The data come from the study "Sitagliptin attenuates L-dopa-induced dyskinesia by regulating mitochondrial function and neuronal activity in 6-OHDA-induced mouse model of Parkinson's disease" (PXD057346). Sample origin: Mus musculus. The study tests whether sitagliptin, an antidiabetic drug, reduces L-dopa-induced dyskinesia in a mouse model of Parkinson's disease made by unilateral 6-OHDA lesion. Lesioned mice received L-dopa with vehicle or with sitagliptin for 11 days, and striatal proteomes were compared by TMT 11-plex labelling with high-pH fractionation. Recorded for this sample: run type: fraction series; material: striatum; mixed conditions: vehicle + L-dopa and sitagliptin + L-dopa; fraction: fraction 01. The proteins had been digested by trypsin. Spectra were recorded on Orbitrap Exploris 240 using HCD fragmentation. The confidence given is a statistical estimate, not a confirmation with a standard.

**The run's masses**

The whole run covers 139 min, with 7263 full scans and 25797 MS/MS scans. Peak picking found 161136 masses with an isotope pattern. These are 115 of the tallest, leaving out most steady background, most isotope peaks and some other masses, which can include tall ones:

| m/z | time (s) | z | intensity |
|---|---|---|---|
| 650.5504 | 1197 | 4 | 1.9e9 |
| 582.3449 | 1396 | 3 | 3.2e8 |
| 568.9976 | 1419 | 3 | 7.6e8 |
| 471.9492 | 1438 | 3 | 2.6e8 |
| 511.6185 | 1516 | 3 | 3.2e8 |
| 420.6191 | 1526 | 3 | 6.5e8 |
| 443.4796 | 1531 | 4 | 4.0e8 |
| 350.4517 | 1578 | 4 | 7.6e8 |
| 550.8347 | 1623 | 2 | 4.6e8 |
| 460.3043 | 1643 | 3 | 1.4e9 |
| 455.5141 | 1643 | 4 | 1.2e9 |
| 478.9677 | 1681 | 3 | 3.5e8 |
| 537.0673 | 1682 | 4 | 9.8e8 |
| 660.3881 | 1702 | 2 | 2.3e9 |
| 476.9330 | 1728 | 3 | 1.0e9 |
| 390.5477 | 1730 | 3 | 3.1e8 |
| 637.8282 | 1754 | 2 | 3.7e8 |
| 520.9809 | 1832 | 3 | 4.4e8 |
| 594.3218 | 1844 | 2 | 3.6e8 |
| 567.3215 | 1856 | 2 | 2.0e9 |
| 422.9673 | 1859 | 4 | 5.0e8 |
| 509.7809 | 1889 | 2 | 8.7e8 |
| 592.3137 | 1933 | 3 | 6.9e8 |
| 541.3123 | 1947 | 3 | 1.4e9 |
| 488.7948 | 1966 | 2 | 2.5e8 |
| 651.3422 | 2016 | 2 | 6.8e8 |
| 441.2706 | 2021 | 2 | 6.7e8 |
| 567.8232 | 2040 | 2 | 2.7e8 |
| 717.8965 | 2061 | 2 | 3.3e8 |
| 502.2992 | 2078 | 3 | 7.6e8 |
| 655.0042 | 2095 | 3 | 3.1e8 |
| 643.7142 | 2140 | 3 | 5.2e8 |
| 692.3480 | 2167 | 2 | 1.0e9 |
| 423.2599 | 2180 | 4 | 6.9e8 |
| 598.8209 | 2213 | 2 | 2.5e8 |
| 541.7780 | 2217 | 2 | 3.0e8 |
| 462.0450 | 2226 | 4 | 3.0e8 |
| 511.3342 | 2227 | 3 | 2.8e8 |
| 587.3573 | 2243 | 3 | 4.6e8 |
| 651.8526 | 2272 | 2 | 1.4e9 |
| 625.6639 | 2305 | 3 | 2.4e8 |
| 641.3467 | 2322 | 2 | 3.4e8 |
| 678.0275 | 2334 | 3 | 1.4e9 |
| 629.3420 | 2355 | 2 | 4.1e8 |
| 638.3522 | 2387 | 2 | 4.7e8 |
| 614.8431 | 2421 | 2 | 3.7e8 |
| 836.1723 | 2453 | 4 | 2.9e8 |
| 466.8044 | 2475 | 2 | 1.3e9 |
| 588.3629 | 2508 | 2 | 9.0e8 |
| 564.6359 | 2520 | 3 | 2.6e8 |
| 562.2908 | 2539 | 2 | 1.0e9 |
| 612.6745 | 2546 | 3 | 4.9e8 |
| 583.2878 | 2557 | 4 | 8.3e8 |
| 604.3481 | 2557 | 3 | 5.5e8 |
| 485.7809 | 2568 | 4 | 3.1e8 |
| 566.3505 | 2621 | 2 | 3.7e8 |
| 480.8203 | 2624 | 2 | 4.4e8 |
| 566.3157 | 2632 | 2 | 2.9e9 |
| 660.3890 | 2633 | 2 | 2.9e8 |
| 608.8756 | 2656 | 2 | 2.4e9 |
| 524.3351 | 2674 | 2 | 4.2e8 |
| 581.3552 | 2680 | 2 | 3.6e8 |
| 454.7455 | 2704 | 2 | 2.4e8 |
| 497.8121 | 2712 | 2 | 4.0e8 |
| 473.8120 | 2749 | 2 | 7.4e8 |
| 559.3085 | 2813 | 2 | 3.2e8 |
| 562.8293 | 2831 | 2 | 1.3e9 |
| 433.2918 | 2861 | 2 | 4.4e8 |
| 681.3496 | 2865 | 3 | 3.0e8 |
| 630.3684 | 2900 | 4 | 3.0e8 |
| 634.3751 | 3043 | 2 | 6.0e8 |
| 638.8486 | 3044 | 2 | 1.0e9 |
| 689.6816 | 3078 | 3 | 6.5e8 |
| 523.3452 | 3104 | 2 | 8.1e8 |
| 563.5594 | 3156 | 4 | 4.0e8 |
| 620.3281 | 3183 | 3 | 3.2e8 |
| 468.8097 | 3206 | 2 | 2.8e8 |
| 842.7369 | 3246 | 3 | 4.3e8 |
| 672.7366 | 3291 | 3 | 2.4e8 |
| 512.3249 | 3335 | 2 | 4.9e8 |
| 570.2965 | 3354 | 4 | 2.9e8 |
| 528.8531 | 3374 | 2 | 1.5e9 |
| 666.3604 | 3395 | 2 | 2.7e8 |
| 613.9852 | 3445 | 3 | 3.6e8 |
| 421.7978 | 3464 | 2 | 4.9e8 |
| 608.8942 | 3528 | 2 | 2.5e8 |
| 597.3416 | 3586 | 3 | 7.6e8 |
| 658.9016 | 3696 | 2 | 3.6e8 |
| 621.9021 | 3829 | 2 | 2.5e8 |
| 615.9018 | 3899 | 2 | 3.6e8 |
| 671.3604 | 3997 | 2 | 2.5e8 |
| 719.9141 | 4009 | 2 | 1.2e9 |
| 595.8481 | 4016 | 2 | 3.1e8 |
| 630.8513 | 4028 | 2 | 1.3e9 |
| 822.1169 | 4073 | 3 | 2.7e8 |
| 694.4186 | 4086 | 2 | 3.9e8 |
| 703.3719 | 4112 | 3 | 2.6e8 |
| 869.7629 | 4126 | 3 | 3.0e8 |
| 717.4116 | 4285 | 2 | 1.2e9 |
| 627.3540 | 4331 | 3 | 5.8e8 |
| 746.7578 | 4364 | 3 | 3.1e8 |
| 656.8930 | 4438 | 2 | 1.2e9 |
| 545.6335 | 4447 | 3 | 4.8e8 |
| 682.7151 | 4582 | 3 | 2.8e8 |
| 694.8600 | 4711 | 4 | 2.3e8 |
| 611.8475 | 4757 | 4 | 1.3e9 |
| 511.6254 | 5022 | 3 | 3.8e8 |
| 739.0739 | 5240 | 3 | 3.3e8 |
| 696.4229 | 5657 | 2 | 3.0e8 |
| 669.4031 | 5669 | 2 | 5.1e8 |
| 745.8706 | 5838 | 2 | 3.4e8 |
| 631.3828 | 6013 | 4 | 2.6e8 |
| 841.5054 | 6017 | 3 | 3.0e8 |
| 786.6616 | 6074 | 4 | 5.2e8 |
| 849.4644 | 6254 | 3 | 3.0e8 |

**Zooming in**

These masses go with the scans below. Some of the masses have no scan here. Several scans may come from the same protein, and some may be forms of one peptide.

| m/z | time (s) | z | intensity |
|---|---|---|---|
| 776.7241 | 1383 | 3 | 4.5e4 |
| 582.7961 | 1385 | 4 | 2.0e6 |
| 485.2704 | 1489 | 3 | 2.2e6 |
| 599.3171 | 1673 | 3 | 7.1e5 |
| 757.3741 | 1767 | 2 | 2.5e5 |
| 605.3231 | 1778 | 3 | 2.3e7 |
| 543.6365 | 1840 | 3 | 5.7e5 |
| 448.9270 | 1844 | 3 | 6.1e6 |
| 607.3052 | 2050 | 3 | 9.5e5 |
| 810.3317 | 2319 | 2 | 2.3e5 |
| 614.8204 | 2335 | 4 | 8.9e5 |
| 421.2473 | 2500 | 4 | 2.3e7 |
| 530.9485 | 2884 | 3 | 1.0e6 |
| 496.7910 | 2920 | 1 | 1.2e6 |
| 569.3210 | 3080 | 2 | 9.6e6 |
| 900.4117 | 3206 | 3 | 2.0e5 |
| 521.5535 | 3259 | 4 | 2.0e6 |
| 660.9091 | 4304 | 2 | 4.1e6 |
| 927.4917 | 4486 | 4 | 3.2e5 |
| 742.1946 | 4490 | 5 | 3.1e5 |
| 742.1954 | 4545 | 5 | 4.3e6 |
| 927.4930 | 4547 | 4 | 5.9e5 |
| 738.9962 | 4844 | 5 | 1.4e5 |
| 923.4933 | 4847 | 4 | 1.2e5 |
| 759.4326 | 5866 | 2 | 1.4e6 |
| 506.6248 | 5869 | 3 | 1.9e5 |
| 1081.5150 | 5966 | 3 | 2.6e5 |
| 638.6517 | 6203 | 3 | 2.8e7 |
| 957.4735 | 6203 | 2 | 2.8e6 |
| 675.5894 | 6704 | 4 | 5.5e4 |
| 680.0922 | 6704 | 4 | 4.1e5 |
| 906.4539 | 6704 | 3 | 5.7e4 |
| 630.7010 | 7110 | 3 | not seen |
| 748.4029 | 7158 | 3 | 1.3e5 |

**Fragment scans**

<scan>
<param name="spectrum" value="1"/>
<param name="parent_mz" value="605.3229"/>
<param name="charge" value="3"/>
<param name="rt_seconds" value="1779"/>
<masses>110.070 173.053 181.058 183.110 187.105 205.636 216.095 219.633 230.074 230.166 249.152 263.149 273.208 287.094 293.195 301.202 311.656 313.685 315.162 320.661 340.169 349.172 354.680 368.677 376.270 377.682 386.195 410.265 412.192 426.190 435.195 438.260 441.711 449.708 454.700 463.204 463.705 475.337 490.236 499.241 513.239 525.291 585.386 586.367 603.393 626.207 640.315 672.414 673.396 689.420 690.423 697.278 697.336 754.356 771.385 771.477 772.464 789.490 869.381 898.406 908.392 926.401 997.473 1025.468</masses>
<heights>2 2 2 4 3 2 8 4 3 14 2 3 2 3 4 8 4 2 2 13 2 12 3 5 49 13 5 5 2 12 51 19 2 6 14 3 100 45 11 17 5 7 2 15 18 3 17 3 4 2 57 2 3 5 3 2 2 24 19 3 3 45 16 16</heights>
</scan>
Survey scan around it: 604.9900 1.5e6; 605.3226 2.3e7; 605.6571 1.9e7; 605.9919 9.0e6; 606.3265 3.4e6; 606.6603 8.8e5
Explained peaks: 376.270: y1 +K[+229.1629], 475.337: y2 +V, 603.393: y3 +Q, 690.423: y4 +S, 789.490: y5 +V, 301.202: b1 +[+229.1629]-A, 438.260: b2 +H, 219.633: b2++, 525.291: b3 +S, 263.149: b3++, 640.315: b4 +D, 320.661: b4++, 697.336: b5 +G, 349.172: b5++, 754.356: b6 +G, 377.682: b6++, 869.381: b7 +D, 435.195: b7++, 926.401: b8 +G, 463.705: b8++, 1025.468: b9 +V, 513.239: b9++, 585.386: y3-H2O, 586.367: y3-NH3, 672.414: y4-H2O, 673.396: y4-NH3, 771.477: y5-H2O, 772.464: y5-NH3, 311.656: b4-H2O++, 340.169: b5-H2O++, 368.677: b6-H2O++, 426.190: b7-H2O++, 908.392: b8-H2O, 454.700: b8-H2O++, 273.208: a1, 410.265: a2, 898.406: a8, 997.473: a9, 173.053: internal-DG, 187.105: internal-VS, 216.095: internal-SQ, 230.074: internal-DGG, 287.094: internal-GGDG, 315.162: internal-VSQ, 110.070: immonium H, 230.166: cleaved tag
Candidate: [+229.1629]-AHSDGGDGVVSQVK[+229.1629] [0.99]
Source protein: Contactin-1 (Cntn1, P12960)

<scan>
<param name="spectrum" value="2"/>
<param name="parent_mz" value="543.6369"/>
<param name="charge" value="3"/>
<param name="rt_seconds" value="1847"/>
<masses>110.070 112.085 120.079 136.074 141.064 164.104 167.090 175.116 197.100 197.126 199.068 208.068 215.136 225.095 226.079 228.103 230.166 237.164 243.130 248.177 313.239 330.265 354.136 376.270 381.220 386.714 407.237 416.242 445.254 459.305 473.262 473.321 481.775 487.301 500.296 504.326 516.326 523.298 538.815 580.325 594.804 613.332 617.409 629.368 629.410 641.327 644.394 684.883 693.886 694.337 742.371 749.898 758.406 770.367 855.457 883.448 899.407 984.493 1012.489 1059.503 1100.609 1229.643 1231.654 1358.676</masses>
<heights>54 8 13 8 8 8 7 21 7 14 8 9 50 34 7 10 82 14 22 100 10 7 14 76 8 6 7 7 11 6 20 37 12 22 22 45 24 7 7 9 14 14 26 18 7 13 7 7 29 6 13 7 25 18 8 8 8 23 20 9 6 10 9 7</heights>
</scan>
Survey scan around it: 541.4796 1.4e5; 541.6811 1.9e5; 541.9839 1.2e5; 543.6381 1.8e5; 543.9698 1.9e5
Explained peaks: 376.270: y1 +K[+229.1629], 504.326: y2 +Q, 617.409: y3 +L, 629.368: y8++, 693.886: y9++ +E, 758.406: y10++ +E, 243.130: b2 +LE, 883.448: b7, 1012.489: b8 +E, 487.301: y2-NH3, 684.883: y9-H2O++, 749.898: y10-NH3++, 215.136: a2, 855.457: a7, 984.493: a8, 112.085: immonium R-NH3, 230.166: cleaved tag
Candidate: LEELRNQELQK[+229.1629] [0.99]
Source protein: Paraspeckle component 1 (Pspc1, Q8R326)

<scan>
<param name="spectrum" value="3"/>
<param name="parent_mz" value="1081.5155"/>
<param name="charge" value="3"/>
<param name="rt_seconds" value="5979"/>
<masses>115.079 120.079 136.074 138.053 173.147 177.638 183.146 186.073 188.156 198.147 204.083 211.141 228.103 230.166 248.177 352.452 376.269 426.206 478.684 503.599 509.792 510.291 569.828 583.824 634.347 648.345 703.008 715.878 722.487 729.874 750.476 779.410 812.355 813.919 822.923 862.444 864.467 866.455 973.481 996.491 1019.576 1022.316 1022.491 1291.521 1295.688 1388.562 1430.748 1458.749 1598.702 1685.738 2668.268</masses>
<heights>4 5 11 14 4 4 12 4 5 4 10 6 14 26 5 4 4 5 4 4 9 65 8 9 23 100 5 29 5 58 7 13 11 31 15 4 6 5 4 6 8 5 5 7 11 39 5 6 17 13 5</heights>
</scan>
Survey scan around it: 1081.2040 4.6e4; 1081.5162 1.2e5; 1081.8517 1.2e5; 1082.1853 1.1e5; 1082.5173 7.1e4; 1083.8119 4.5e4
Explained peaks: 1291.521: y10, 1388.562: y11 +P, 1598.702: y13 +PI, 1685.738: y14 +S, 750.476: b2 +[+229.1629]-YK[+229.1629], 1019.576: b5 +GPD, 510.291: b5++, 583.824: b6++ +F, 1295.688: b7 +E, 648.345: b7++, 1458.749: b8 +Y, 729.874: b8++, 779.410: b9++ +V, 822.923: b10++ +S, 813.919: b10-H2O++, 862.444: b11-H2O++, 722.487: a2, 1430.748: a8, 183.146: internal-PI-CO, 211.141: internal-PI, 426.206: internal-PAWA, 120.079: immonium F, 136.074: immonium Y, 230.166: cleaved tag
Candidate: [+229.1629]-YK[+229.1629]GPDFEYVSPIPAWARDDWQED [0.90]
Source protein: Pseudouridylate synthase RPUSD2 (Rpusd2, Q149F1)

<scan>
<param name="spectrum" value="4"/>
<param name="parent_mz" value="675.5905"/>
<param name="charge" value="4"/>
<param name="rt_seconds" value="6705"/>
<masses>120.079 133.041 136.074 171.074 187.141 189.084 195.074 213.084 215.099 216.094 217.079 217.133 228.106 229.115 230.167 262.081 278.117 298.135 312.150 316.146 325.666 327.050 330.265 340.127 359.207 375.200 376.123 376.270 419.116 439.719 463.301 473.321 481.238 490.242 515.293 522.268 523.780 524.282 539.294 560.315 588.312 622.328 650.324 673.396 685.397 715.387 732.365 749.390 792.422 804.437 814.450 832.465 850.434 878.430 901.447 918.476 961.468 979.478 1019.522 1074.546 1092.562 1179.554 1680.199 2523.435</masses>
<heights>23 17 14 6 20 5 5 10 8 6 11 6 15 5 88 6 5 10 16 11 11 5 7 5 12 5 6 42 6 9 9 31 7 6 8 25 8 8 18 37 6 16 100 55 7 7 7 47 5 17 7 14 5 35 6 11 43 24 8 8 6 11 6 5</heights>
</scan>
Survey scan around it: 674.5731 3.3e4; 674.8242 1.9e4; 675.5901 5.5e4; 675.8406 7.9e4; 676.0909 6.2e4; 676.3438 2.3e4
Explained peaks: 376.270: y1 +K[+229.1629], 560.315: y3 +S[-18.0106]D, 673.396: y4 +L, 804.437: y5 +M, 918.476: y6 +N, 1019.522: y7 +T, 1179.554: y8 +C[+57.0215], 359.207: b1 +[+229.1629]-E, 522.268: b2 +Y, 650.324: b3 +Q, 749.390: b4 +V, 878.430: b5 +E, 979.478: b6 +T, 1092.562: b7 +I, 901.447: y6-NH3, 732.365: b4-NH3, 961.468: b6-H2O, 1074.546: b7-H2O, 622.328: a3, 850.434: a5, 189.084: internal-DT-CO, 215.099: internal-VD, 216.094: internal-TN, 217.079: internal-DT, 229.115: internal-VE, 262.081: internal-C[+57.0215]T, 298.135: internal-LS[-18.0106]D, 316.146: internal-VDT, 376.123: internal-C[+57.0215]TN, 133.041: immonium C(cam), 136.074: immonium Y, 230.167: cleaved tag
Candidate: [+229.1629]-EYQVETIVDTLC[+57.0215]TNMLS[-18.0106]DK[+229.1629] [0.60]; or [+229.1629]-EYQVETIVDTLC[+57.0215]TNMLSD[-18.0106]K[+229.1629] [0.30]
Source protein: Cullin-associated NEDD8-dissociated protein 1 (Cand1, Q6ZQ38)

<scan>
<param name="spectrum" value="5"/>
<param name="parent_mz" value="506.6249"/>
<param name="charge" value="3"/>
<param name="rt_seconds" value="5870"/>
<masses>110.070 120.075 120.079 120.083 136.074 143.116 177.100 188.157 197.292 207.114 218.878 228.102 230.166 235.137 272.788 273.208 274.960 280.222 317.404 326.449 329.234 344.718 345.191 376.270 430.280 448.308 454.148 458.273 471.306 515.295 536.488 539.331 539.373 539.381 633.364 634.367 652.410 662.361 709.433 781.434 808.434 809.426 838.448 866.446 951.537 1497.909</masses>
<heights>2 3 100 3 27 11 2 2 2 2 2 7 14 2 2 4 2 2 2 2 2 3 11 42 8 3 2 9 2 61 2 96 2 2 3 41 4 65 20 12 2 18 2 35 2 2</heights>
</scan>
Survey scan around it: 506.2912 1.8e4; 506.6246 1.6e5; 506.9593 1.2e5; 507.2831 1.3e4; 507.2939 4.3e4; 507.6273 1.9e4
Explained peaks: 376.270: y1 +K[+229.1629], 539.331: y2 +Y, 652.410: y3 +I, 709.433: y4 +G, 345.191: b1 +[+229.1629]-D, 458.273: b2 +L, 515.295: b3 +G, 662.361: b4 +F, 809.426: b5 +F, 866.446: b6 +G, 430.280: a2, 634.367: a4, 781.434: a5, 838.448: a6, 120.079: immonium F, 136.074: immonium Y, 230.166: cleaved tag
Candidate: [+229.1629]-DLGFFGIYK[+229.1629] [0.99]
Source protein: Electrogenic aspartate/glutamate antiporter SLC25A13, mitochondrial (Slc25a13, Q9QXX4)

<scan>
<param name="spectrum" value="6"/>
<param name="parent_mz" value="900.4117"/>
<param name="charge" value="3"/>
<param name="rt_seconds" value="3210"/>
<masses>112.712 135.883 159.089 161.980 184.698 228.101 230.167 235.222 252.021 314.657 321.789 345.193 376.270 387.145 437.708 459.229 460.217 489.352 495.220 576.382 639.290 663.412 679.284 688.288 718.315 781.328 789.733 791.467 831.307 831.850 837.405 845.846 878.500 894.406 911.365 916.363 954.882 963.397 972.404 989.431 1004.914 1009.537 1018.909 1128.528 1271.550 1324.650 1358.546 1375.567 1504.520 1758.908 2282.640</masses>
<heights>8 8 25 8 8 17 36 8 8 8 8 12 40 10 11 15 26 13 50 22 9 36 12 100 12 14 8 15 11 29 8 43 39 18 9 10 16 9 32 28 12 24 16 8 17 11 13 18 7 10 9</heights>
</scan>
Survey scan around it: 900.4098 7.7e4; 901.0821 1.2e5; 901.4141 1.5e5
Explained peaks: 376.270: y1 +K[+229.1629], 489.352: y2 +I, 576.382: y3 +S, 663.412: y4 +S, 791.467: y5 +Q, 878.500: y6 +S, 1009.537: y7 +M, 1324.650: y9 +WE, 345.193: b1 +[+229.1629]-D, 460.217: b2 +D, 718.315: b5 +NGS, 437.708: b6++ +R, 989.431: b7 +D, 495.220: b7++, 1375.567: b11, 688.288: b11++, 781.328: b12++ +W, 845.846: b13++ +E, 911.365: b14++ +M, 954.882: b15++ +S, 1018.909: b16++ +Q, 972.404: b7-NH3, 1358.546: b11-NH3, 679.284: b11-H2O++, 894.406: p-H2O+++, 387.145: internal-DPSS, 159.089: immonium W, 230.167: cleaved tag
Candidate: [+229.1629]-DDNGSRDPSSDWEMSQSSIK[+229.1629] [0.99]
Source protein: Cell division cycle protein 16 homolog (Cdc16, Q8R349)

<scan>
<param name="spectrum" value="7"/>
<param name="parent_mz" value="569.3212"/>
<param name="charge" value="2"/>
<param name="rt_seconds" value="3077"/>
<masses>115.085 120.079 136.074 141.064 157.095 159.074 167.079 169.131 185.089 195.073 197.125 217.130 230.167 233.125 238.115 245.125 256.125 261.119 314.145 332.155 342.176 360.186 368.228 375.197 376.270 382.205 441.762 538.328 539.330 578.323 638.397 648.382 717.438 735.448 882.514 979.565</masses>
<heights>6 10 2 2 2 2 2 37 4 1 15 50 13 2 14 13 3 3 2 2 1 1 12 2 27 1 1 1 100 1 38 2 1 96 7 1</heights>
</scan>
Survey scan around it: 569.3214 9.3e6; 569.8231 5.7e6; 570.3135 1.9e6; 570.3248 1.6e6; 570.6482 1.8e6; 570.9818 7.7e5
Explained peaks: 376.270: y1 +K[+229.1629], 539.330: y2 +Y, 638.397: y3 +V, 735.448: y4 +P, 368.228: y4++, 882.514: y5 +F, 441.762: y5++, 979.565: y6 +P, 159.074: b2 +AS, 256.125: b3 +P, 717.438: y4-H2O, 141.064: b2-H2O, 238.115: b3-H2O, 157.095: internal-SP-CO, 167.079: internal-SP-H2O, 169.131: internal-PV-CO, 185.089: internal-SP, 197.125: internal-PV, 217.130: internal-PF-CO, 245.125: internal-PF, 314.145: internal-SPF-H2O, 332.155: internal-SPF, 342.176: internal-PFP, 360.186: internal-PVY, 120.079: immonium F, 136.074: immonium Y, 230.167: cleaved tag
Candidate: ASPFPVYK[+229.1629] [0.99]
Source protein: Contactin-1 (Cntn1, P12960)

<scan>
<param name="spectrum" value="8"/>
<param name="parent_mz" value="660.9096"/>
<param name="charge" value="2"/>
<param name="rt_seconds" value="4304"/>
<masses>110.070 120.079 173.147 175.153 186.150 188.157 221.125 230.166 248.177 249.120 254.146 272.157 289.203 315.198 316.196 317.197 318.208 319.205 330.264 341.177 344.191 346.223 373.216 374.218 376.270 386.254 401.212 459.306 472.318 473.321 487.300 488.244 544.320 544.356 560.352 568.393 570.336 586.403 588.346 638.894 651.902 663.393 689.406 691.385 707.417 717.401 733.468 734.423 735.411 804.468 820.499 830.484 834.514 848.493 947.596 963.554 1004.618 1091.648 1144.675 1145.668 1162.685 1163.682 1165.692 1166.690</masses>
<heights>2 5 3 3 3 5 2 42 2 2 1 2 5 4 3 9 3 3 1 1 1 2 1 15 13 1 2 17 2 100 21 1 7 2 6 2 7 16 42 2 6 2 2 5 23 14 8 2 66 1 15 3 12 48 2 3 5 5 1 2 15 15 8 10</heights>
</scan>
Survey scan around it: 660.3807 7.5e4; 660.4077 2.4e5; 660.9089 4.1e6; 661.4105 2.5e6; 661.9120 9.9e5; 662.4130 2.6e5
Explained peaks: 376.270: y1 +K[+229.1629], 473.321: y2 +P, 586.403: y3 +L, 733.468: y4 +F, 834.514: y5 +T, 947.596: y6 +L, 1004.618: y7 +G, 317.197: b1 +[+229.1629]-S, 374.218: b2 +G, 487.300: b3 +L, 588.346: b4 +T, 735.411: b5 +F, 848.493: b6 +L, 568.393: y3-H2O, 570.336: b4-H2O, 717.401: b5-H2O, 830.484: b6-H2O, 289.203: a1, 346.223: a2, 459.306: a3, 560.352: a4, 707.417: a5, 820.499: a6, 651.902: p-H2O++, 221.125: internal-TF-CO, 249.120: internal-TF, 254.146: internal-GLT-H2O, 272.157: internal-GLT, 120.079: immonium F, 230.166: cleaved tag
Candidate: [+229.1629]-SGLTFLPK[+229.1629] [0.99]
Source protein: GPI inositol-deacylase (Pgap1, Q3UUQ7)

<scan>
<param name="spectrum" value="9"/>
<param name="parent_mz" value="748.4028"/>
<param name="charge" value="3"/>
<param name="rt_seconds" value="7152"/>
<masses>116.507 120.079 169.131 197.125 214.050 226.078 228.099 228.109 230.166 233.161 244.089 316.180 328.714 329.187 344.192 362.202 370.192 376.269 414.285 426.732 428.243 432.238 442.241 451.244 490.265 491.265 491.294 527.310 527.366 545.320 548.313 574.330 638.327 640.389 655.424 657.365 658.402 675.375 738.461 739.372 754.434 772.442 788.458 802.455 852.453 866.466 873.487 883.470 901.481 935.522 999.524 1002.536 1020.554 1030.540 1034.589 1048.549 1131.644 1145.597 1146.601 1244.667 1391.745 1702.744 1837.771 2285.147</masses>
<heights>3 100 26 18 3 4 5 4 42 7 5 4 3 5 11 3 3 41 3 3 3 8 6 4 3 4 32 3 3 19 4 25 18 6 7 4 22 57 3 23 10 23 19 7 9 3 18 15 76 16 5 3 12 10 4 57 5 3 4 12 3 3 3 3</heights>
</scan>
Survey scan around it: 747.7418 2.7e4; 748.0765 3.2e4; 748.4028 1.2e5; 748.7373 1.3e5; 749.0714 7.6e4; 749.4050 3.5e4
Explained peaks: 376.269: y1 +K[+229.1629], 491.294: y2 +D, 638.327: y3 +M[+15.9949], 739.372: y4 +T, 370.192: y4++, 852.453: y5 +I, 426.732: y5++, 999.524: y6 +F, 432.238: b1 +[+229.1629]-W[+15.9949], 545.320: b2 +L, 658.402: b3 +L, 772.442: b4 +N, 901.481: b5 +E, 1048.549: b6 +F, 1145.597: b7 +P, 1244.667: b8 +V, 1391.745: b9 +F, 574.330: y3-CH4SO, 675.375: y4-CH4SO, 788.458: y5-CH4SO, 935.522: y6-CH4SO, 1034.589: y7-CH4SO, 1131.644: y8-CH4SO, 527.310: b2-H2O, 640.389: b3-H2O, 754.434: b4-H2O, 883.470: b5-H2O, 1030.540: b6-H2O, 873.487: a5, 1020.554: a6, 169.131: internal-PV-CO, 197.125: internal-PV, 226.078: internal-NE-H2O, 244.089: internal-NE, 344.192: internal-FPV, 362.202: internal-FIT, 120.079: immonium F, 230.166: cleaved tag, 1146.601: b7 M+1
Candidate: [+229.1629]-W[+15.9949]LLNEFPVFITM[+15.9949]DK[+229.1629] [0.90]
Source protein: Contactin-1 (Cntn1, P12960)

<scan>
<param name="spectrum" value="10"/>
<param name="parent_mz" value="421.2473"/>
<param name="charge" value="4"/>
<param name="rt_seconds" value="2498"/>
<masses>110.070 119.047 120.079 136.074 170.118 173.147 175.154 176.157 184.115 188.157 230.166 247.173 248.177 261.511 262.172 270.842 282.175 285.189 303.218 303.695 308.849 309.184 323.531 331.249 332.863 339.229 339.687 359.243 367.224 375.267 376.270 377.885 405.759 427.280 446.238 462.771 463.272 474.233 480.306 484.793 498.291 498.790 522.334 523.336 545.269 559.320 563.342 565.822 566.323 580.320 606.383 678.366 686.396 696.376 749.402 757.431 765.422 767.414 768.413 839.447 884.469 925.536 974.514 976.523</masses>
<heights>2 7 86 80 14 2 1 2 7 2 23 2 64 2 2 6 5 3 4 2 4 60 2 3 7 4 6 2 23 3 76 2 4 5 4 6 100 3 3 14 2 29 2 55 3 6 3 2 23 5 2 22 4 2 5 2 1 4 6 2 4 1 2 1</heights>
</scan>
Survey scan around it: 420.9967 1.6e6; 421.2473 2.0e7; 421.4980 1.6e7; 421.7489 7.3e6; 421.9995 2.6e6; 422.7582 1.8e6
Explained peaks: none
Candidate: unassigned

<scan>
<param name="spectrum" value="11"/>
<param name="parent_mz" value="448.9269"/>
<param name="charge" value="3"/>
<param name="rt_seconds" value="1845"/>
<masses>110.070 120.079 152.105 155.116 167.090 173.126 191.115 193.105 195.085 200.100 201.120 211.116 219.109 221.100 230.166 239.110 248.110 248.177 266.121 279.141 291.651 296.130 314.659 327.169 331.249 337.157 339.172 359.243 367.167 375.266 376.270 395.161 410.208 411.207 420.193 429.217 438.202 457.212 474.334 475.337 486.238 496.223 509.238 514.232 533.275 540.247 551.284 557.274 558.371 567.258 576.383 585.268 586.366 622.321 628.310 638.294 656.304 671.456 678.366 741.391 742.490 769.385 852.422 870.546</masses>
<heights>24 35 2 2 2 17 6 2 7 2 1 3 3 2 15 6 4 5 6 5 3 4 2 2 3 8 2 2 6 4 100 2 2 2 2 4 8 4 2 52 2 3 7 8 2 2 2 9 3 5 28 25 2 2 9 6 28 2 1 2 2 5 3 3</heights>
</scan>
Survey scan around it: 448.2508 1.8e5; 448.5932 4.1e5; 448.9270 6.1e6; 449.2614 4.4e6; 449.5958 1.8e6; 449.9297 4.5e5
Explained peaks: 376.270: y1 +K[+229.1629], 475.337: y2 +V, 576.383: y3 +T, 219.109: b2 +FA, 457.212: b4 +TH, 514.232: b5 +G, 585.268: b6 +A, 656.304: b7 +A, 769.385: b8 +L, 359.243: y1-NH3, 558.371: y3-H2O, 671.456: y4-H2O, 742.490: y5-H2O, 870.546: y7-H2O, 496.223: b5-H2O, 567.258: b6-H2O, 638.294: b7-H2O, 852.422: b9-H2O, 191.115: a2, 429.217: a4, 486.238: a5, 557.274: a6, 628.310: a7, 741.391: a8, 167.090: internal-HG-CO, 173.126: internal-TV-CO, 195.085: internal-HG, 200.100: internal-GAA, 201.120: internal-TV, 211.116: internal-TH-CO, 221.100: internal-TH-H2O, 239.110: internal-TH, 266.121: internal-HGA, 296.130: internal-THG, 337.157: internal-HGAA, 367.167: internal-ATHG, 110.070: immonium H, 120.079: immonium F, 230.166: cleaved tag
Candidate: FATHGAALTVK[+229.1629] [0.99]
Source protein: Paraspeckle component 1 (Pspc1, Q8R326)

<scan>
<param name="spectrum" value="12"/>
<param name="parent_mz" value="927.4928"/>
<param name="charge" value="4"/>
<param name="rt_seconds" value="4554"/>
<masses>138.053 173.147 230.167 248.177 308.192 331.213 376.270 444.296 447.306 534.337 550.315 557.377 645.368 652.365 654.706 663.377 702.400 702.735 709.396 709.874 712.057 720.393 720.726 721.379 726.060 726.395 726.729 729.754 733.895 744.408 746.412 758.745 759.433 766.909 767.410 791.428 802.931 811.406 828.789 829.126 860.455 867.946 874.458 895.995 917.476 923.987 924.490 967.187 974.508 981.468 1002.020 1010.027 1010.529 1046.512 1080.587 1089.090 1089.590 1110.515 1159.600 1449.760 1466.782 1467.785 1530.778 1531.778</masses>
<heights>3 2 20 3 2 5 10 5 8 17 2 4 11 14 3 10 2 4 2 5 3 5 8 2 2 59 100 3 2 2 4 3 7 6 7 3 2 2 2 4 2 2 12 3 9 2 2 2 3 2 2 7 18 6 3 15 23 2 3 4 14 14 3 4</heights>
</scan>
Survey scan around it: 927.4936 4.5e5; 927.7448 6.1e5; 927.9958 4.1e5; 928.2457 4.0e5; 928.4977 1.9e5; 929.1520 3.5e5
Explained peaks: 376.270: y1 +K[+229.1629], 447.306: y2 +A, 534.337: y3 +S, 663.377: y4 +E, 981.468: y7 +GNM[+15.9949], 1110.515: y8 +E, 1530.778: y12, 331.213: b1 +[+229.1629]-T, 444.296: b2 +I, 557.377: b3 +L, 759.433: b5 +SD, 874.458: b6 +D, 709.396: b8++ +WK[+229.1629], 766.909: b9++ +D, 1089.090: b13++, 726.395: b13+++, 758.745: b14+++ +P, 828.789: b16+++ +PI, 645.368: y4-H2O, 746.412: y5-CH4SO, 860.455: y6-CH4SO, 917.476: y7-CH4SO, 1046.512: y8-CH4SO, 1159.600: y9-CH4SO, 1466.782: y12-CH4SO, 308.192: internal-PPI, 550.315: internal-PPIIE, 230.167: cleaved tag, 726.729: b13+++ M+1, 767.410: b9++ M+1, 829.126: b16+++ M+1, 1089.590: b13++ M+1, 1467.785: y12-CH4SO M+1, 1531.778: y12 M+1
Candidate: [+229.1629]-TILSDDWK[+229.1629]DAK[+229.1629]TDPPIIEGNM[+15.9949]ESAK[+229.1629] [0.99]
Source protein: Contactin-1 (Cntn1, P12960)

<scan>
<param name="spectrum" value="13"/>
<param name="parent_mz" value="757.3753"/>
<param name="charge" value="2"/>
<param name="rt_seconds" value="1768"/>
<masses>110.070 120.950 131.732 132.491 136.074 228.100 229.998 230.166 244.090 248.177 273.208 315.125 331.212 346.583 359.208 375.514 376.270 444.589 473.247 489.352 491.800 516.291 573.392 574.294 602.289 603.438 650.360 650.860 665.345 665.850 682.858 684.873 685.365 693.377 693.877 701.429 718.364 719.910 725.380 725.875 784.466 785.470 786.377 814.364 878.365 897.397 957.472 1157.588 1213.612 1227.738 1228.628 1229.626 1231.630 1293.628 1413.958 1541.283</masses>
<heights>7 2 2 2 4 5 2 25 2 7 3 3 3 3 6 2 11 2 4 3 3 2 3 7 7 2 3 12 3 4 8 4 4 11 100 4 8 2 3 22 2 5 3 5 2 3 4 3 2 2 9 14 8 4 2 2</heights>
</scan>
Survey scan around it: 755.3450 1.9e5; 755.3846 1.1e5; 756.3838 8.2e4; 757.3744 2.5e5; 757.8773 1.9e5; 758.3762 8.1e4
Explained peaks: 376.270: y1 +K[+229.1629], 489.352: y2 +I, 359.208: b1 +[+229.1629]-E, 473.247: b2 +N, 602.289: b3 +E, 878.365: b5 +M[+15.9949]E, 701.429: y4-CH4SO, 814.364: b5-CH4SO, 331.212: a1, 574.294: a3, 725.380: p-CH4SO++, 230.166: cleaved tag
Candidate: [+229.1629]-ENEM[+15.9949]EM[+15.9949]IK[+229.1629] [0.90]
Source protein: Cholinesterase (Bche, Q03311)

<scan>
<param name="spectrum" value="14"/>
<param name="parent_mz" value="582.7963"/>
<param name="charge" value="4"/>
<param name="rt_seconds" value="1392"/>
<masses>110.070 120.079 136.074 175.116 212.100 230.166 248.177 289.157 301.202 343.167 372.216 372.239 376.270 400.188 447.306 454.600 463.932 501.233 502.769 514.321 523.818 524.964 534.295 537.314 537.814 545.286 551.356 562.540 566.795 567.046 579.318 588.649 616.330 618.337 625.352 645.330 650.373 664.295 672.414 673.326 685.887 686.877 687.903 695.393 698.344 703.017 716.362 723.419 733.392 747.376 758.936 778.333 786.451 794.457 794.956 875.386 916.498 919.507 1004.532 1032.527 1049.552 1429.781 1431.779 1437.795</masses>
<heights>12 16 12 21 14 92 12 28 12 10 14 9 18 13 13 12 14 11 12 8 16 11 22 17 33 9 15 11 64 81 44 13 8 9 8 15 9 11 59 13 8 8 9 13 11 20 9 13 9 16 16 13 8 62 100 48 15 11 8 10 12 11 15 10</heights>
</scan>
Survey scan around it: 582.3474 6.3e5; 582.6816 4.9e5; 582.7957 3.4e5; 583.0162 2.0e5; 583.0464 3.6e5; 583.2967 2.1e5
Explained peaks: 175.116: y1 +R, 289.157: y2 +N, 514.321: b2 +[+229.1629]-RQ, 1032.527: b7, 695.393: b8++ +K[+229.1629], 463.932: b8+++, 534.295: b10+++ +PN, 588.649: b11+++ +Y, 400.188: y3-H2O, 501.233: y4-CH4SO, 664.295: y5-CH4SO, 778.333: y6-CH4SO, 875.386: y7-CH4SO, 625.352: b3-NH3, 686.877: b8-NH3++, 1004.532: a7, 566.795: p-CH4SO++++, 120.079: immonium F, 136.074: immonium Y, 230.166: cleaved tag, 567.046: p-CH4SO++++ M+1
Candidate: [+229.1629]-RQQEGGFK[+229.1629]PNYM[+15.9949]ENR [0.90]
Source protein: Paraspeckle component 1 (Pspc1, Q8R326)

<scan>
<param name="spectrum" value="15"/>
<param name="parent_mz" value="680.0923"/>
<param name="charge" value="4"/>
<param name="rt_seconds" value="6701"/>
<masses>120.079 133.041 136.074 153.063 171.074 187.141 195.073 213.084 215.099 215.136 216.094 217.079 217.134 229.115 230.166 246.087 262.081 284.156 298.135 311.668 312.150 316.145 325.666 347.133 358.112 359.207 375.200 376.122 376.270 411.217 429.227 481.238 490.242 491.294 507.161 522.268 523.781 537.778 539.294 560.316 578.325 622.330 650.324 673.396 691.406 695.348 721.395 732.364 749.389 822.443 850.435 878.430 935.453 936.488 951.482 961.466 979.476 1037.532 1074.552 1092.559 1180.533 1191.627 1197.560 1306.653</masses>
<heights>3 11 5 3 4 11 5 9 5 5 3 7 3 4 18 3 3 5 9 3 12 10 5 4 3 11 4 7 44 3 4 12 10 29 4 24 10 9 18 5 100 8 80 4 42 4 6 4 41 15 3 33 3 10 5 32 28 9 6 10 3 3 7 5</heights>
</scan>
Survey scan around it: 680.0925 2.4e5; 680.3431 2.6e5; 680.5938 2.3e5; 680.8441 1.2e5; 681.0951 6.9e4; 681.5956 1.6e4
Explained peaks: 376.270: y1 +K[+229.1629], 491.294: y2 +D, 578.325: y3 +S, 691.406: y4 +L, 822.443: y5 +M, 936.488: y6 +N, 1037.532: y7 +T, 1197.560: y8 +C[+57.0215], 359.207: b1 +[+229.1629]-E, 522.268: b2 +Y, 650.324: b3 +Q, 749.389: b4 +V, 878.430: b5 +E, 979.476: b6 +T, 1092.559: b7 +I, 1191.627: b8 +V, 1306.653: b9 +D, 560.316: y3-H2O, 673.396: y4-H2O, 1180.533: y8-NH3, 732.364: b4-NH3, 961.466: b6-H2O, 1074.552: b7-H2O, 622.330: a3, 721.395: a4, 850.435: a5, 951.482: a6, 187.141: internal-TI-CO, 215.099: internal-VD, 215.136: internal-TI, 216.094: internal-TN, 217.079: internal-DT, 229.115: internal-VE, 246.087: internal-NM, 262.081: internal-C[+57.0215]T, 298.135: internal-VDT-H2O, 316.145: internal-VDT, 347.133: internal-TNM, 358.112: internal-C[+57.0215]TN-H2O, 376.122: internal-C[+57.0215]TN, 429.227: internal-TIVD, 507.161: internal-C[+57.0215]TNM, 133.041: immonium C(cam), 136.074: immonium Y, 230.166: cleaved tag
Candidate: [+229.1629]-EYQVETIVDTLC[+57.0215]TNMLSDK[+229.1629] [0.99]
Source protein: Cullin-associated NEDD8-dissociated protein 1 (Cand1, Q6ZQ38)

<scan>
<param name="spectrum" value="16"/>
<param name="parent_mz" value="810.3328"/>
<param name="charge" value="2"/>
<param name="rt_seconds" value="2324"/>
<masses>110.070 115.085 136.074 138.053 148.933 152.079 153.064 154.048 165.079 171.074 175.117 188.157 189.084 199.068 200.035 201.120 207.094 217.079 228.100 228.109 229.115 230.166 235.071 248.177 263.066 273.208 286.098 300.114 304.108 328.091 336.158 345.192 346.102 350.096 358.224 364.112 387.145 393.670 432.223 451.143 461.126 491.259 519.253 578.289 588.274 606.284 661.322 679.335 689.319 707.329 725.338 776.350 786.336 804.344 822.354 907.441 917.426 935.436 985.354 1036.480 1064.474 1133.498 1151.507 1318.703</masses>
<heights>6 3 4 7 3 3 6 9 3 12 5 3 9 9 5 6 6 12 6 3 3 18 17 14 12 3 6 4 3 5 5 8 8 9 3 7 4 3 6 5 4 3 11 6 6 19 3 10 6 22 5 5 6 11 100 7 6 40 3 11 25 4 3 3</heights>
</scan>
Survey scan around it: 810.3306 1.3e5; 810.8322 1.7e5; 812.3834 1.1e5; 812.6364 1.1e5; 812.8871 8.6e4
Explained peaks: 207.094: y2 +TS, 345.192: b1 +[+229.1629]-D, 432.223: b2 +S, 519.253: b3 +S, 606.284: b4 +S, 707.329: b5 +T, 822.354: b6 +N[+0.9840], 935.436: b7 +L, 1064.474: b8 +E, 1151.507: b9 +S, 189.084: y2-H2O, 304.108: y3-H2O, 451.143: y4-H2O, 588.274: b4-H2O, 689.319: b5-H2O, 804.344: b6-H2O, 917.426: b7-H2O, 1133.498: b9-H2O, 491.259: a3, 578.289: a4, 679.335: a5, 907.441: a7, 1036.480: a8, 199.068: internal-TN[+0.9840]-H2O, 201.120: internal-N[+0.9840]L-CO, 217.079: internal-TN[+0.9840], 229.115: internal-N[+0.9840]L, 235.071: internal-SM[+15.9949], 263.066: internal-M[+15.9949]D, 346.102: internal-ESM[+15.9949]-H2O, 350.096: internal-SM[+15.9949]D, 364.112: internal-ESM[+15.9949], 230.166: cleaved tag
Candidate: [+229.1629]-DSSSTN[+0.9840]LESM[+15.9949]DTS [0.99]
Source protein: Cullin-associated NEDD8-dissociated protein 1 (Cand1, Q6ZQ38)

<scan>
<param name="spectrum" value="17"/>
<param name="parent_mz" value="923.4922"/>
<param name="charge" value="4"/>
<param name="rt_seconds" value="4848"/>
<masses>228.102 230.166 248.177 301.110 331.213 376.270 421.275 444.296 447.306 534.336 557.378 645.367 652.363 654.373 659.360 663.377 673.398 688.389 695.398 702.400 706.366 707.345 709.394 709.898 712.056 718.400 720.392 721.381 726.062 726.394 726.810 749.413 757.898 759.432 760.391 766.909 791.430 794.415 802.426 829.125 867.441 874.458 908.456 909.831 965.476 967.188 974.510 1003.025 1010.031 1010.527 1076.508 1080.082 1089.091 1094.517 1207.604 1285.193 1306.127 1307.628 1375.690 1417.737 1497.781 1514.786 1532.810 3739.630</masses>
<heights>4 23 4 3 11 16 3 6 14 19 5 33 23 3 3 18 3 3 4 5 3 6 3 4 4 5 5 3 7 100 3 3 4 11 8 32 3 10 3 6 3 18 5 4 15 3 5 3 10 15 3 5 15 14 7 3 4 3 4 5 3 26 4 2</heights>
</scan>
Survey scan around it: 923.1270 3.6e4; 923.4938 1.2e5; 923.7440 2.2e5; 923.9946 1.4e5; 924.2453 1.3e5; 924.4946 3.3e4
Against scan 12, this peptide measures about 16.00 Da lighter. Shared peaks include that scan's b8++, b9++, b13++, b13+++, y1, y2, y3 and y4. Shifted by that mass: scan 12's y7 to 965.476, y8 to 1094.517, y12 to 1514.786.
Explained peaks: 376.270: y1 +K[+229.1629], 447.306: y2 +A, 534.336: y3 +S, 663.377: y4 +E, 794.415: y5 +M, 908.456: y6 +N, 965.476: y7 +G, 1094.517: y8 +E, 1207.604: y9 +I, 1417.737: y11 +PI, 1514.786: y12 +P, 757.898: y12++, 1080.082: y16++, 720.392: y16+++, 331.213: b1 +[+229.1629]-T, 444.296: b2 +I, 557.378: b3 +L, 759.432: b5 +SD, 874.458: b6 +D, 709.394: b8++ +WK[+229.1629], 1532.810: b9 +D, 766.909: b9++, 802.426: b10++ +A, 654.373: b11+++ +K[+229.1629], 1089.091: b13++ +TD, 726.394: b13+++, 645.367: y4-H2O, 1076.508: y8-H2O, 301.110: internal-EGN, 421.275: internal-PPII, 659.360: internal-DWK[+229.1629], 230.166: cleaved tag, 709.898: b8++ M+1
Candidate: [+229.1629]-TILSDDWK[+229.1629]DAK[+229.1629]TDPPIIEGNMESAK[+229.1629] [0.99]
Source protein: Contactin-1 (Cntn1, P12960)

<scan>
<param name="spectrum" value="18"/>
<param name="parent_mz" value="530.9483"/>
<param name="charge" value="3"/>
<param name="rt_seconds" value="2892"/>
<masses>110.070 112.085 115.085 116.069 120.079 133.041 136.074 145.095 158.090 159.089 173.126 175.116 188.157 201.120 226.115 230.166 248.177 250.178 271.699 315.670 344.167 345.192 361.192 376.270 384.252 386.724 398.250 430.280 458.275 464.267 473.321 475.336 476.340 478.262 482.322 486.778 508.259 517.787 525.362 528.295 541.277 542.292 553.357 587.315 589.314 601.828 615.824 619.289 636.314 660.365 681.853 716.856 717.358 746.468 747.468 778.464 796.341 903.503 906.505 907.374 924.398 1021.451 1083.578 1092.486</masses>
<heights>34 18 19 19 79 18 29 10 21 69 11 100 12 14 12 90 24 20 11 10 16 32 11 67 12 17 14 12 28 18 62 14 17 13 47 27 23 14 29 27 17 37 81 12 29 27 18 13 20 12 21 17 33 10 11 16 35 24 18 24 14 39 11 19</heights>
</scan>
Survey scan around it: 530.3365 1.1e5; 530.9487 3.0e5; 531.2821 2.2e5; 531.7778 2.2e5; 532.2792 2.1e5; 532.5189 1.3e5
Explained peaks: 175.116: y1 +R, 361.192: y2 +W, 508.259: y3 +F, 636.314: y4 +Q, 796.341: y5 +C[+57.0215], 924.398: y6 +Q, 1021.451: y7 +P, 1092.486: y8 +A, 250.178: b2++ +[+229.1629]-LR, 398.250: b5++ +APQ, 478.262: b6++ +C[+57.0215], 1083.578: b7 +Q, 542.292: b7++, 615.824: b8++ +F, 158.090: y1-NH3, 344.167: y2-NH3, 619.289: y4-NH3, 907.374: y6-NH3, 482.322: b2-NH3, 553.357: b3-NH3, 778.464: b5-NH3, 226.115: internal-PQ, 112.085: immonium R-NH3, 120.079: immonium F, 133.041: immonium C(cam), 159.089: immonium W, 230.166: cleaved tag
Candidate: [+229.1629]-LRAPQC[+57.0215]QFWR [0.99]
Source protein: Cholinesterase (Bche, Q03311)

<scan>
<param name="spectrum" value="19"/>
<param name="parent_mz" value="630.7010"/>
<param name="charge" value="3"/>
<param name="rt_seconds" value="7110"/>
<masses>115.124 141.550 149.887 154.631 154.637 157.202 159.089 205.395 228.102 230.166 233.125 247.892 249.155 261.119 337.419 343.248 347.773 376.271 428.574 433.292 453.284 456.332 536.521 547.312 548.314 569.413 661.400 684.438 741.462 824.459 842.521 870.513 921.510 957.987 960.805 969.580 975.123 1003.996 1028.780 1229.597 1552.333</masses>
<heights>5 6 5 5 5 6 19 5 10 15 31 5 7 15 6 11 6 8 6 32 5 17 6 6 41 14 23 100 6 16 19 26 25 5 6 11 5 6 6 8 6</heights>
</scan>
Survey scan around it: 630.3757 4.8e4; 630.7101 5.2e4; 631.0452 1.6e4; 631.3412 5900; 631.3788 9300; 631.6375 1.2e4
Explained peaks: 376.271: y1 +K[+229.1629], 433.292: y2 +G, 548.314: y3 +N[+0.9840], 661.400: y4 +I, 824.459: y5 +Y, 921.510: y6 +P, 343.248: b1 +[+229.1629]-L, 456.332: b2 +I, 569.413: b3 +L, 684.438: b4 +D, 870.513: b5 +W, 969.580: b6 +V, 842.521: a5, 233.125: internal-PY-CO, 261.119: internal-PY, 159.089: immonium W, 230.166: cleaved tag
Candidate: [+229.1629]-LILDWVPYIN[+0.9840]GK[+229.1629] [0.99]
Source protein: Cytochrome b-c1 complex subunit 10 (Uqcr11, Q9CPX8)

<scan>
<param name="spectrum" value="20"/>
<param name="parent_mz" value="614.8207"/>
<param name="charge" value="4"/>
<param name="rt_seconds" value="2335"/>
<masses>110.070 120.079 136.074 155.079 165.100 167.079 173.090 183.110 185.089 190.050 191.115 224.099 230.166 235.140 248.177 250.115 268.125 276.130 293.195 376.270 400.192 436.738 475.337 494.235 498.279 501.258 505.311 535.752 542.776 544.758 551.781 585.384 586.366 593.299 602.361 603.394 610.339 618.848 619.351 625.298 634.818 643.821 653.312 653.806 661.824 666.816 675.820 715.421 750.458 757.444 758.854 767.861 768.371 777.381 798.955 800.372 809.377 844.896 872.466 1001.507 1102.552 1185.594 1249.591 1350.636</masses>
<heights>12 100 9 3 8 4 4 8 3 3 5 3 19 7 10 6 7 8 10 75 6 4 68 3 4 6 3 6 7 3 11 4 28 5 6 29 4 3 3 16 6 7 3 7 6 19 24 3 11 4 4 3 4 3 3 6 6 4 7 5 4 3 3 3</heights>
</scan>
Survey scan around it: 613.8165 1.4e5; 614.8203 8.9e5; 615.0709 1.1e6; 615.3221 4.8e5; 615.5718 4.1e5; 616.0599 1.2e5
Explained peaks: 376.270: y1 +K[+229.1629], 475.337: y2 +V, 603.394: y3 +Q, 750.458: y4 +F, 400.192: b3 +YVH, 757.444: b4 +K[+229.1629], 872.466: b5 +D, 436.738: b5++, 1001.507: b6 +E, 501.258: b6++, 1102.552: b7 +T, 551.781: b7++, 1249.591: b8 +M[+15.9949], 625.298: b8++, 1350.636: b9 +T, 675.820: b9++, 767.861: b11++ +PS, 585.384: y3-H2O, 586.366: y3-NH3, 542.776: b7-H2O++, 1185.594: b8-CH4SO, 666.816: b9-H2O++, 758.854: b11-H2O++, 809.377: b12-H2O++, 844.896: b13-H2O++, 235.140: a2, 155.079: internal-TA-H2O, 167.079: internal-PS-H2O, 173.090: internal-TA, 185.089: internal-PS, 276.130: internal-FQ, 610.339: internal-HK[+229.1629]D, 110.070: immonium H, 120.079: immonium F, 136.074: immonium Y, 230.166: cleaved tag
Candidate: YVHK[+229.1629]DETM[+15.9949]TPSTAFQVK[+229.1629] [0.99]
Source protein: Contactin-1 (Cntn1, P12960)

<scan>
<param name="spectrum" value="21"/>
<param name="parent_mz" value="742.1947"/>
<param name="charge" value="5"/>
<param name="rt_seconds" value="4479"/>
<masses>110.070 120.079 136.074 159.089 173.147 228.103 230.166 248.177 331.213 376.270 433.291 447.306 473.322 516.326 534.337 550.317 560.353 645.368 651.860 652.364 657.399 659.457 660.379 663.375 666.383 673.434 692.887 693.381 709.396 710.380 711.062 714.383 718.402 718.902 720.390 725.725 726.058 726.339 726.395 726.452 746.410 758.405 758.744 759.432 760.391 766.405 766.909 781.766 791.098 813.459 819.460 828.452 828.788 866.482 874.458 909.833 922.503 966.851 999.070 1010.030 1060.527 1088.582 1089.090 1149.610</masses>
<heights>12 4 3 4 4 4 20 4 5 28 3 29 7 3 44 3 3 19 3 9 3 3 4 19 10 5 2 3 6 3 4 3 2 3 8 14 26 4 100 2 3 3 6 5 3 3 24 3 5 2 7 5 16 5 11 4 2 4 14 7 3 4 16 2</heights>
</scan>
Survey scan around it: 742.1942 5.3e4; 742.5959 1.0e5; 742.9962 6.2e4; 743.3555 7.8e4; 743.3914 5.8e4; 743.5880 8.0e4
Same neutral mass as scan 12, at another charge. The peaks in common include that scan's b13++, b13+++, b14+++, b16+++, y1, y2, y3 and y4.
Explained peaks: 376.270: y1 +K[+229.1629], 447.306: y2 +A, 534.337: y3 +S, 663.375: y4 +E, 725.725: y16+++, 331.213: b1 +[+229.1629]-T, 759.432: b5, 874.458: b6 +D, 1060.527: b7 +W, 709.396: b8++ +K[+229.1629], 766.909: b9++ +D, 1089.090: b13++, 726.395: b13+++, 758.744: b14+++ +P, 791.098: b15+++ +P, 828.788: b16+++ +I, 866.482: b17+++ +I, 516.326: y3-H2O, 645.368: y4-H2O, 746.410: y5-CH4SO, 550.317: internal-PPIIE, 159.089: immonium W, 230.166: cleaved tag, 726.058: y16+++ M+1
Candidate: [+229.1629]-TILSDDWK[+229.1629]DAK[+229.1629]TDPPIIEGNM[+15.9949]ESAK[+229.1629] [0.99]
Source protein: Contactin-1 (Cntn1, P12960)

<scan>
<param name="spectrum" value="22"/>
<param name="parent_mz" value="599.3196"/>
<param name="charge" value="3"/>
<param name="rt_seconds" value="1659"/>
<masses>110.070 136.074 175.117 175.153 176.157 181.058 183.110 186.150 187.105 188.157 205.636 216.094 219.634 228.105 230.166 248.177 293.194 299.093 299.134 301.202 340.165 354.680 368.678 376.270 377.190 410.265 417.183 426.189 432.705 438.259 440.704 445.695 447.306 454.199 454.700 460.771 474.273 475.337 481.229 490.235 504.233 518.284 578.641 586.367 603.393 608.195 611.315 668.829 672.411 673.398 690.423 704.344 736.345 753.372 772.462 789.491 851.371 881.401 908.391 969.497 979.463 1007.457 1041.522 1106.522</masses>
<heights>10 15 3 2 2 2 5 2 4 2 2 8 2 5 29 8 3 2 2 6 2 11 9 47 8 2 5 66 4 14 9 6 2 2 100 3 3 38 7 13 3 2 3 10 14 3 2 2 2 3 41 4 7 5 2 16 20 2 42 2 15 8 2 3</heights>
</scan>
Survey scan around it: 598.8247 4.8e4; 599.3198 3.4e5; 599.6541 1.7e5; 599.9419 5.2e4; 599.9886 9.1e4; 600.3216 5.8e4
Against scan 1, this peptide measures about 18.01 Da lighter. Recurring here: that scan's b1, b2, b2++, y1, y2, y3, y4 and y5. Shifted by that mass, divided by the ion's charge: scan 1's b5++ to 340.165, b6 to 736.345, b6++ to 368.678, b7 to 851.371, b7++ to 426.189.
Explained peaks: 376.270: y1 +K[+229.1629], 475.337: y2 +V, 603.393: y3 +Q, 690.423: y4 +S, 789.491: y5 +V, 301.202: b1 +[+229.1629]-A, 438.259: b2 +H, 219.634: b2++, 340.165: b5++ +S[-18.0106]DG, 736.345: b6 +G, 368.678: b6++, 851.371: b7 +D, 426.189: b7++, 908.391: b8 +G, 454.700: b8++, 1007.457: b9 +V, 504.233: b9++, 1106.522: b10 +V, 586.367: y3-NH3, 672.411: y4-H2O, 673.398: y4-NH3, 772.462: y5-NH3, 417.183: b7-H2O++, 445.695: b8-H2O++, 410.265: a2, 979.463: a9, 187.105: internal-VS, 216.094: internal-SQ, 299.093: internal-S[-18.0106]DGG, 110.070: immonium H, 230.166: cleaved tag
Candidate: [+229.1629]-AHS[-18.0106]DGGDGVVSQVK[+229.1629] [0.55]; or [+229.1629]-AHSD[-18.0106]GGDGVVSQVK[+229.1629] [0.30]
Source protein: Contactin-1 (Cntn1, P12960)

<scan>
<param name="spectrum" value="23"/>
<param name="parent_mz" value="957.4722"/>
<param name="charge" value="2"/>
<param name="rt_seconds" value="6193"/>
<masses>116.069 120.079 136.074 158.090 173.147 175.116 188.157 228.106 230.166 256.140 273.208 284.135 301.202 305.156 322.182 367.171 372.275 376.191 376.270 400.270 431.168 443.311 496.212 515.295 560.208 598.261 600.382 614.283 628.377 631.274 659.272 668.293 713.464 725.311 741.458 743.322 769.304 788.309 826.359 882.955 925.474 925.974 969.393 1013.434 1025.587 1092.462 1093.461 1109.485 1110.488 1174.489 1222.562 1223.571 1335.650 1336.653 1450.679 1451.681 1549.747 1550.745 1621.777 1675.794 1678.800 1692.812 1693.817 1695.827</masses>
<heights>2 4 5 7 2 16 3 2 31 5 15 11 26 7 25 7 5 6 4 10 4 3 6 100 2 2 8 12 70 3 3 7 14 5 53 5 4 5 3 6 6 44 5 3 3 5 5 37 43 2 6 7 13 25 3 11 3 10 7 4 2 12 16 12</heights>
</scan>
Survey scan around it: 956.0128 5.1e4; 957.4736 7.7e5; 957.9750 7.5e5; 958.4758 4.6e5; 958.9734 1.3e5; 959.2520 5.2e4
Explained peaks: 175.116: y1 +R, 322.182: y2 +F, 614.283: y4 +YE, 743.322: y5 +E, 301.202: b1 +[+229.1629]-A, 400.270: b2 +V, 515.295: b3 +D, 628.377: b4 +L, 741.458: b5 +I, 158.090: y1-NH3, 305.156: y2-NH3, 725.311: y5-H2O, 826.359: y6-CH4SO, 1109.485: y8-CH4SO, 1222.562: y9-CH4SO, 1335.650: y10-CH4SO, 1450.679: y11-CH4SO, 1549.747: y12-CH4SO, 273.208: a1, 372.275: a2, 600.382: a4, 713.464: a5, 925.474: p-CH4SO++, 256.140: internal-PW-CO, 284.135: internal-PW, 431.168: internal-PWM[+15.9949], 560.208: internal-PWM[+15.9949]E, 120.079: immonium F, 136.074: immonium Y, 230.166: cleaved tag, 1110.488: y8-CH4SO M+1, 1223.571: y9-CH4SO M+1
Candidate: [+229.1629]-AVDLIPWM[+15.9949]EYEFR [0.99]
Source protein: Contactin-1 (Cntn1, P12960)

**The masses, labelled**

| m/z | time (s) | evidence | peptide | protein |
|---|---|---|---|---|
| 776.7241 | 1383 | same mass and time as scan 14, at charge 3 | [+229.1629]-RQQEGGFK[+229.1629]PNYM[+15.9949]ENR | Pspc1 |
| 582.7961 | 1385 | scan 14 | [+229.1629]-RQQEGGFK[+229.1629]PNYM[+15.9949]ENR | Pspc1 |
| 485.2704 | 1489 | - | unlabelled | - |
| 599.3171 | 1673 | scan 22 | [+229.1629]-AHS[-18.0106]DGGDGVVSQVK[+229.1629] (site uncertain) | Cntn1 |
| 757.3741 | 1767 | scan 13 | [+229.1629]-ENEM[+15.9949]EM[+15.9949]IK[+229.1629] | Bche |
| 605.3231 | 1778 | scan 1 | [+229.1629]-AHSDGGDGVVSQVK[+229.1629] | Cntn1 |
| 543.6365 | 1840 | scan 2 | LEELRNQELQK[+229.1629] | Pspc1 |
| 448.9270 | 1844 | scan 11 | FATHGAALTVK[+229.1629] | Pspc1 |
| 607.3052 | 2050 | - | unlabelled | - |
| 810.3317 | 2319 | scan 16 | [+229.1629]-DSSSTN[+0.9840]LESM[+15.9949]DTS | Cand1 |
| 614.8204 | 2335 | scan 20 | YVHK[+229.1629]DETM[+15.9949]TPSTAFQVK[+229.1629] | Cntn1 |
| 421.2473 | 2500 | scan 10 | unlabelled | - |
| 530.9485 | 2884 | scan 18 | [+229.1629]-LRAPQC[+57.0215]QFWR | Bche |
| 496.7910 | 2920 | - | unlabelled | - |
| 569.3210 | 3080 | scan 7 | ASPFPVYK[+229.1629] | Cntn1 |
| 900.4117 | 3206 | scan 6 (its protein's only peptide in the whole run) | [+229.1629]-DDNGSRDPSSDWEMSQSSIK[+229.1629] | Cdc16 (rests on one peptide) |
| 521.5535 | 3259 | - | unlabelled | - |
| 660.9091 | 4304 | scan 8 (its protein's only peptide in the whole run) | [+229.1629]-SGLTFLPK[+229.1629] | Pgap1 (rests on one peptide) |
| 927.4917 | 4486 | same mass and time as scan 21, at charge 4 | [+229.1629]-TILSDDWK[+229.1629]DAK[+229.1629]TDPPIIEGNM[+15.9949]ESAK[+229.1629] | Cntn1 |
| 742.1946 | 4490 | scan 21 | [+229.1629]-TILSDDWK[+229.1629]DAK[+229.1629]TDPPIIEGNM[+15.9949]ESAK[+229.1629] | Cntn1 |
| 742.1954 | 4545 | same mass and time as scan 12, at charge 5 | [+229.1629]-TILSDDWK[+229.1629]DAK[+229.1629]TDPPIIEGNM[+15.9949]ESAK[+229.1629] | Cntn1 |
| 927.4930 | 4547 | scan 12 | [+229.1629]-TILSDDWK[+229.1629]DAK[+229.1629]TDPPIIEGNM[+15.9949]ESAK[+229.1629] | Cntn1 |
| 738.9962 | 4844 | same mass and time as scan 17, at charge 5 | [+229.1629]-TILSDDWK[+229.1629]DAK[+229.1629]TDPPIIEGNMESAK[+229.1629] | Cntn1 |
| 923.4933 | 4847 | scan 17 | [+229.1629]-TILSDDWK[+229.1629]DAK[+229.1629]TDPPIIEGNMESAK[+229.1629] | Cntn1 |
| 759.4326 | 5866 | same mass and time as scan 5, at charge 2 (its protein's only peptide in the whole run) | [+229.1629]-DLGFFGIYK[+229.1629] | Slc25a13 (rests on one peptide) |
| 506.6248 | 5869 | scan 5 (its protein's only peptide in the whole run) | [+229.1629]-DLGFFGIYK[+229.1629] | Slc25a13 (rests on one peptide) |
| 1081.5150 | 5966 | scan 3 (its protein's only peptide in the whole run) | [+229.1629]-YK[+229.1629]GPDFEYVSPIPAWARDDWQED | Rpusd2 (rests on one peptide) |
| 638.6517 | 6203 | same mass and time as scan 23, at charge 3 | [+229.1629]-AVDLIPWM[+15.9949]EYEFR | Cntn1 |
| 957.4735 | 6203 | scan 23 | [+229.1629]-AVDLIPWM[+15.9949]EYEFR | Cntn1 |
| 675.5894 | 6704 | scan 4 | [+229.1629]-EYQVETIVDTLC[+57.0215]TNMLS[-18.0106]DK[+229.1629] (site uncertain) | Cand1 |
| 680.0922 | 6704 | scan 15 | [+229.1629]-EYQVETIVDTLC[+57.0215]TNMLSDK[+229.1629] | Cand1 |
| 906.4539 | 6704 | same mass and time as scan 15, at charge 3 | [+229.1629]-EYQVETIVDTLC[+57.0215]TNMLSDK[+229.1629] | Cand1 |
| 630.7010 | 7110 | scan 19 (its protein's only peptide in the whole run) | [+229.1629]-LILDWVPYIN[+0.9840]GK[+229.1629] | Uqcr11 (rests on one peptide) |
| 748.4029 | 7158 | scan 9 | [+229.1629]-W[+15.9949]LLNEFPVFITM[+15.9949]DK[+229.1629] | Cntn1 |

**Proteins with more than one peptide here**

- Scans 1, 7, 9, 12, 17, 20, 21, 22 and 23: 6 peptides of Contactin-1 (Cntn1, P12960). These scans cover residues 69-76, 172-185, 645-682, 769-785 and 980-993 of its 1020 residues.
- Scans 2, 11 and 14: 3 peptides of Paraspeckle component 1 (Pspc1, Q8R326). These scans cover residues 150-160, 333-343 and 373-387 of its 523 residues.
- Scans 4, 15 and 16: 2 peptides of Cullin-associated NEDD8-dissociated protein 1 (Cand1, Q6ZQ38). These scans cover residues 81-99 and 1218-1230 of its 1230 residues.
- Scans 13 and 18: 2 peptides of Cholinesterase (Bche, Q03311). These scans cover residues 284-291 and 543-552 of its 603 residues.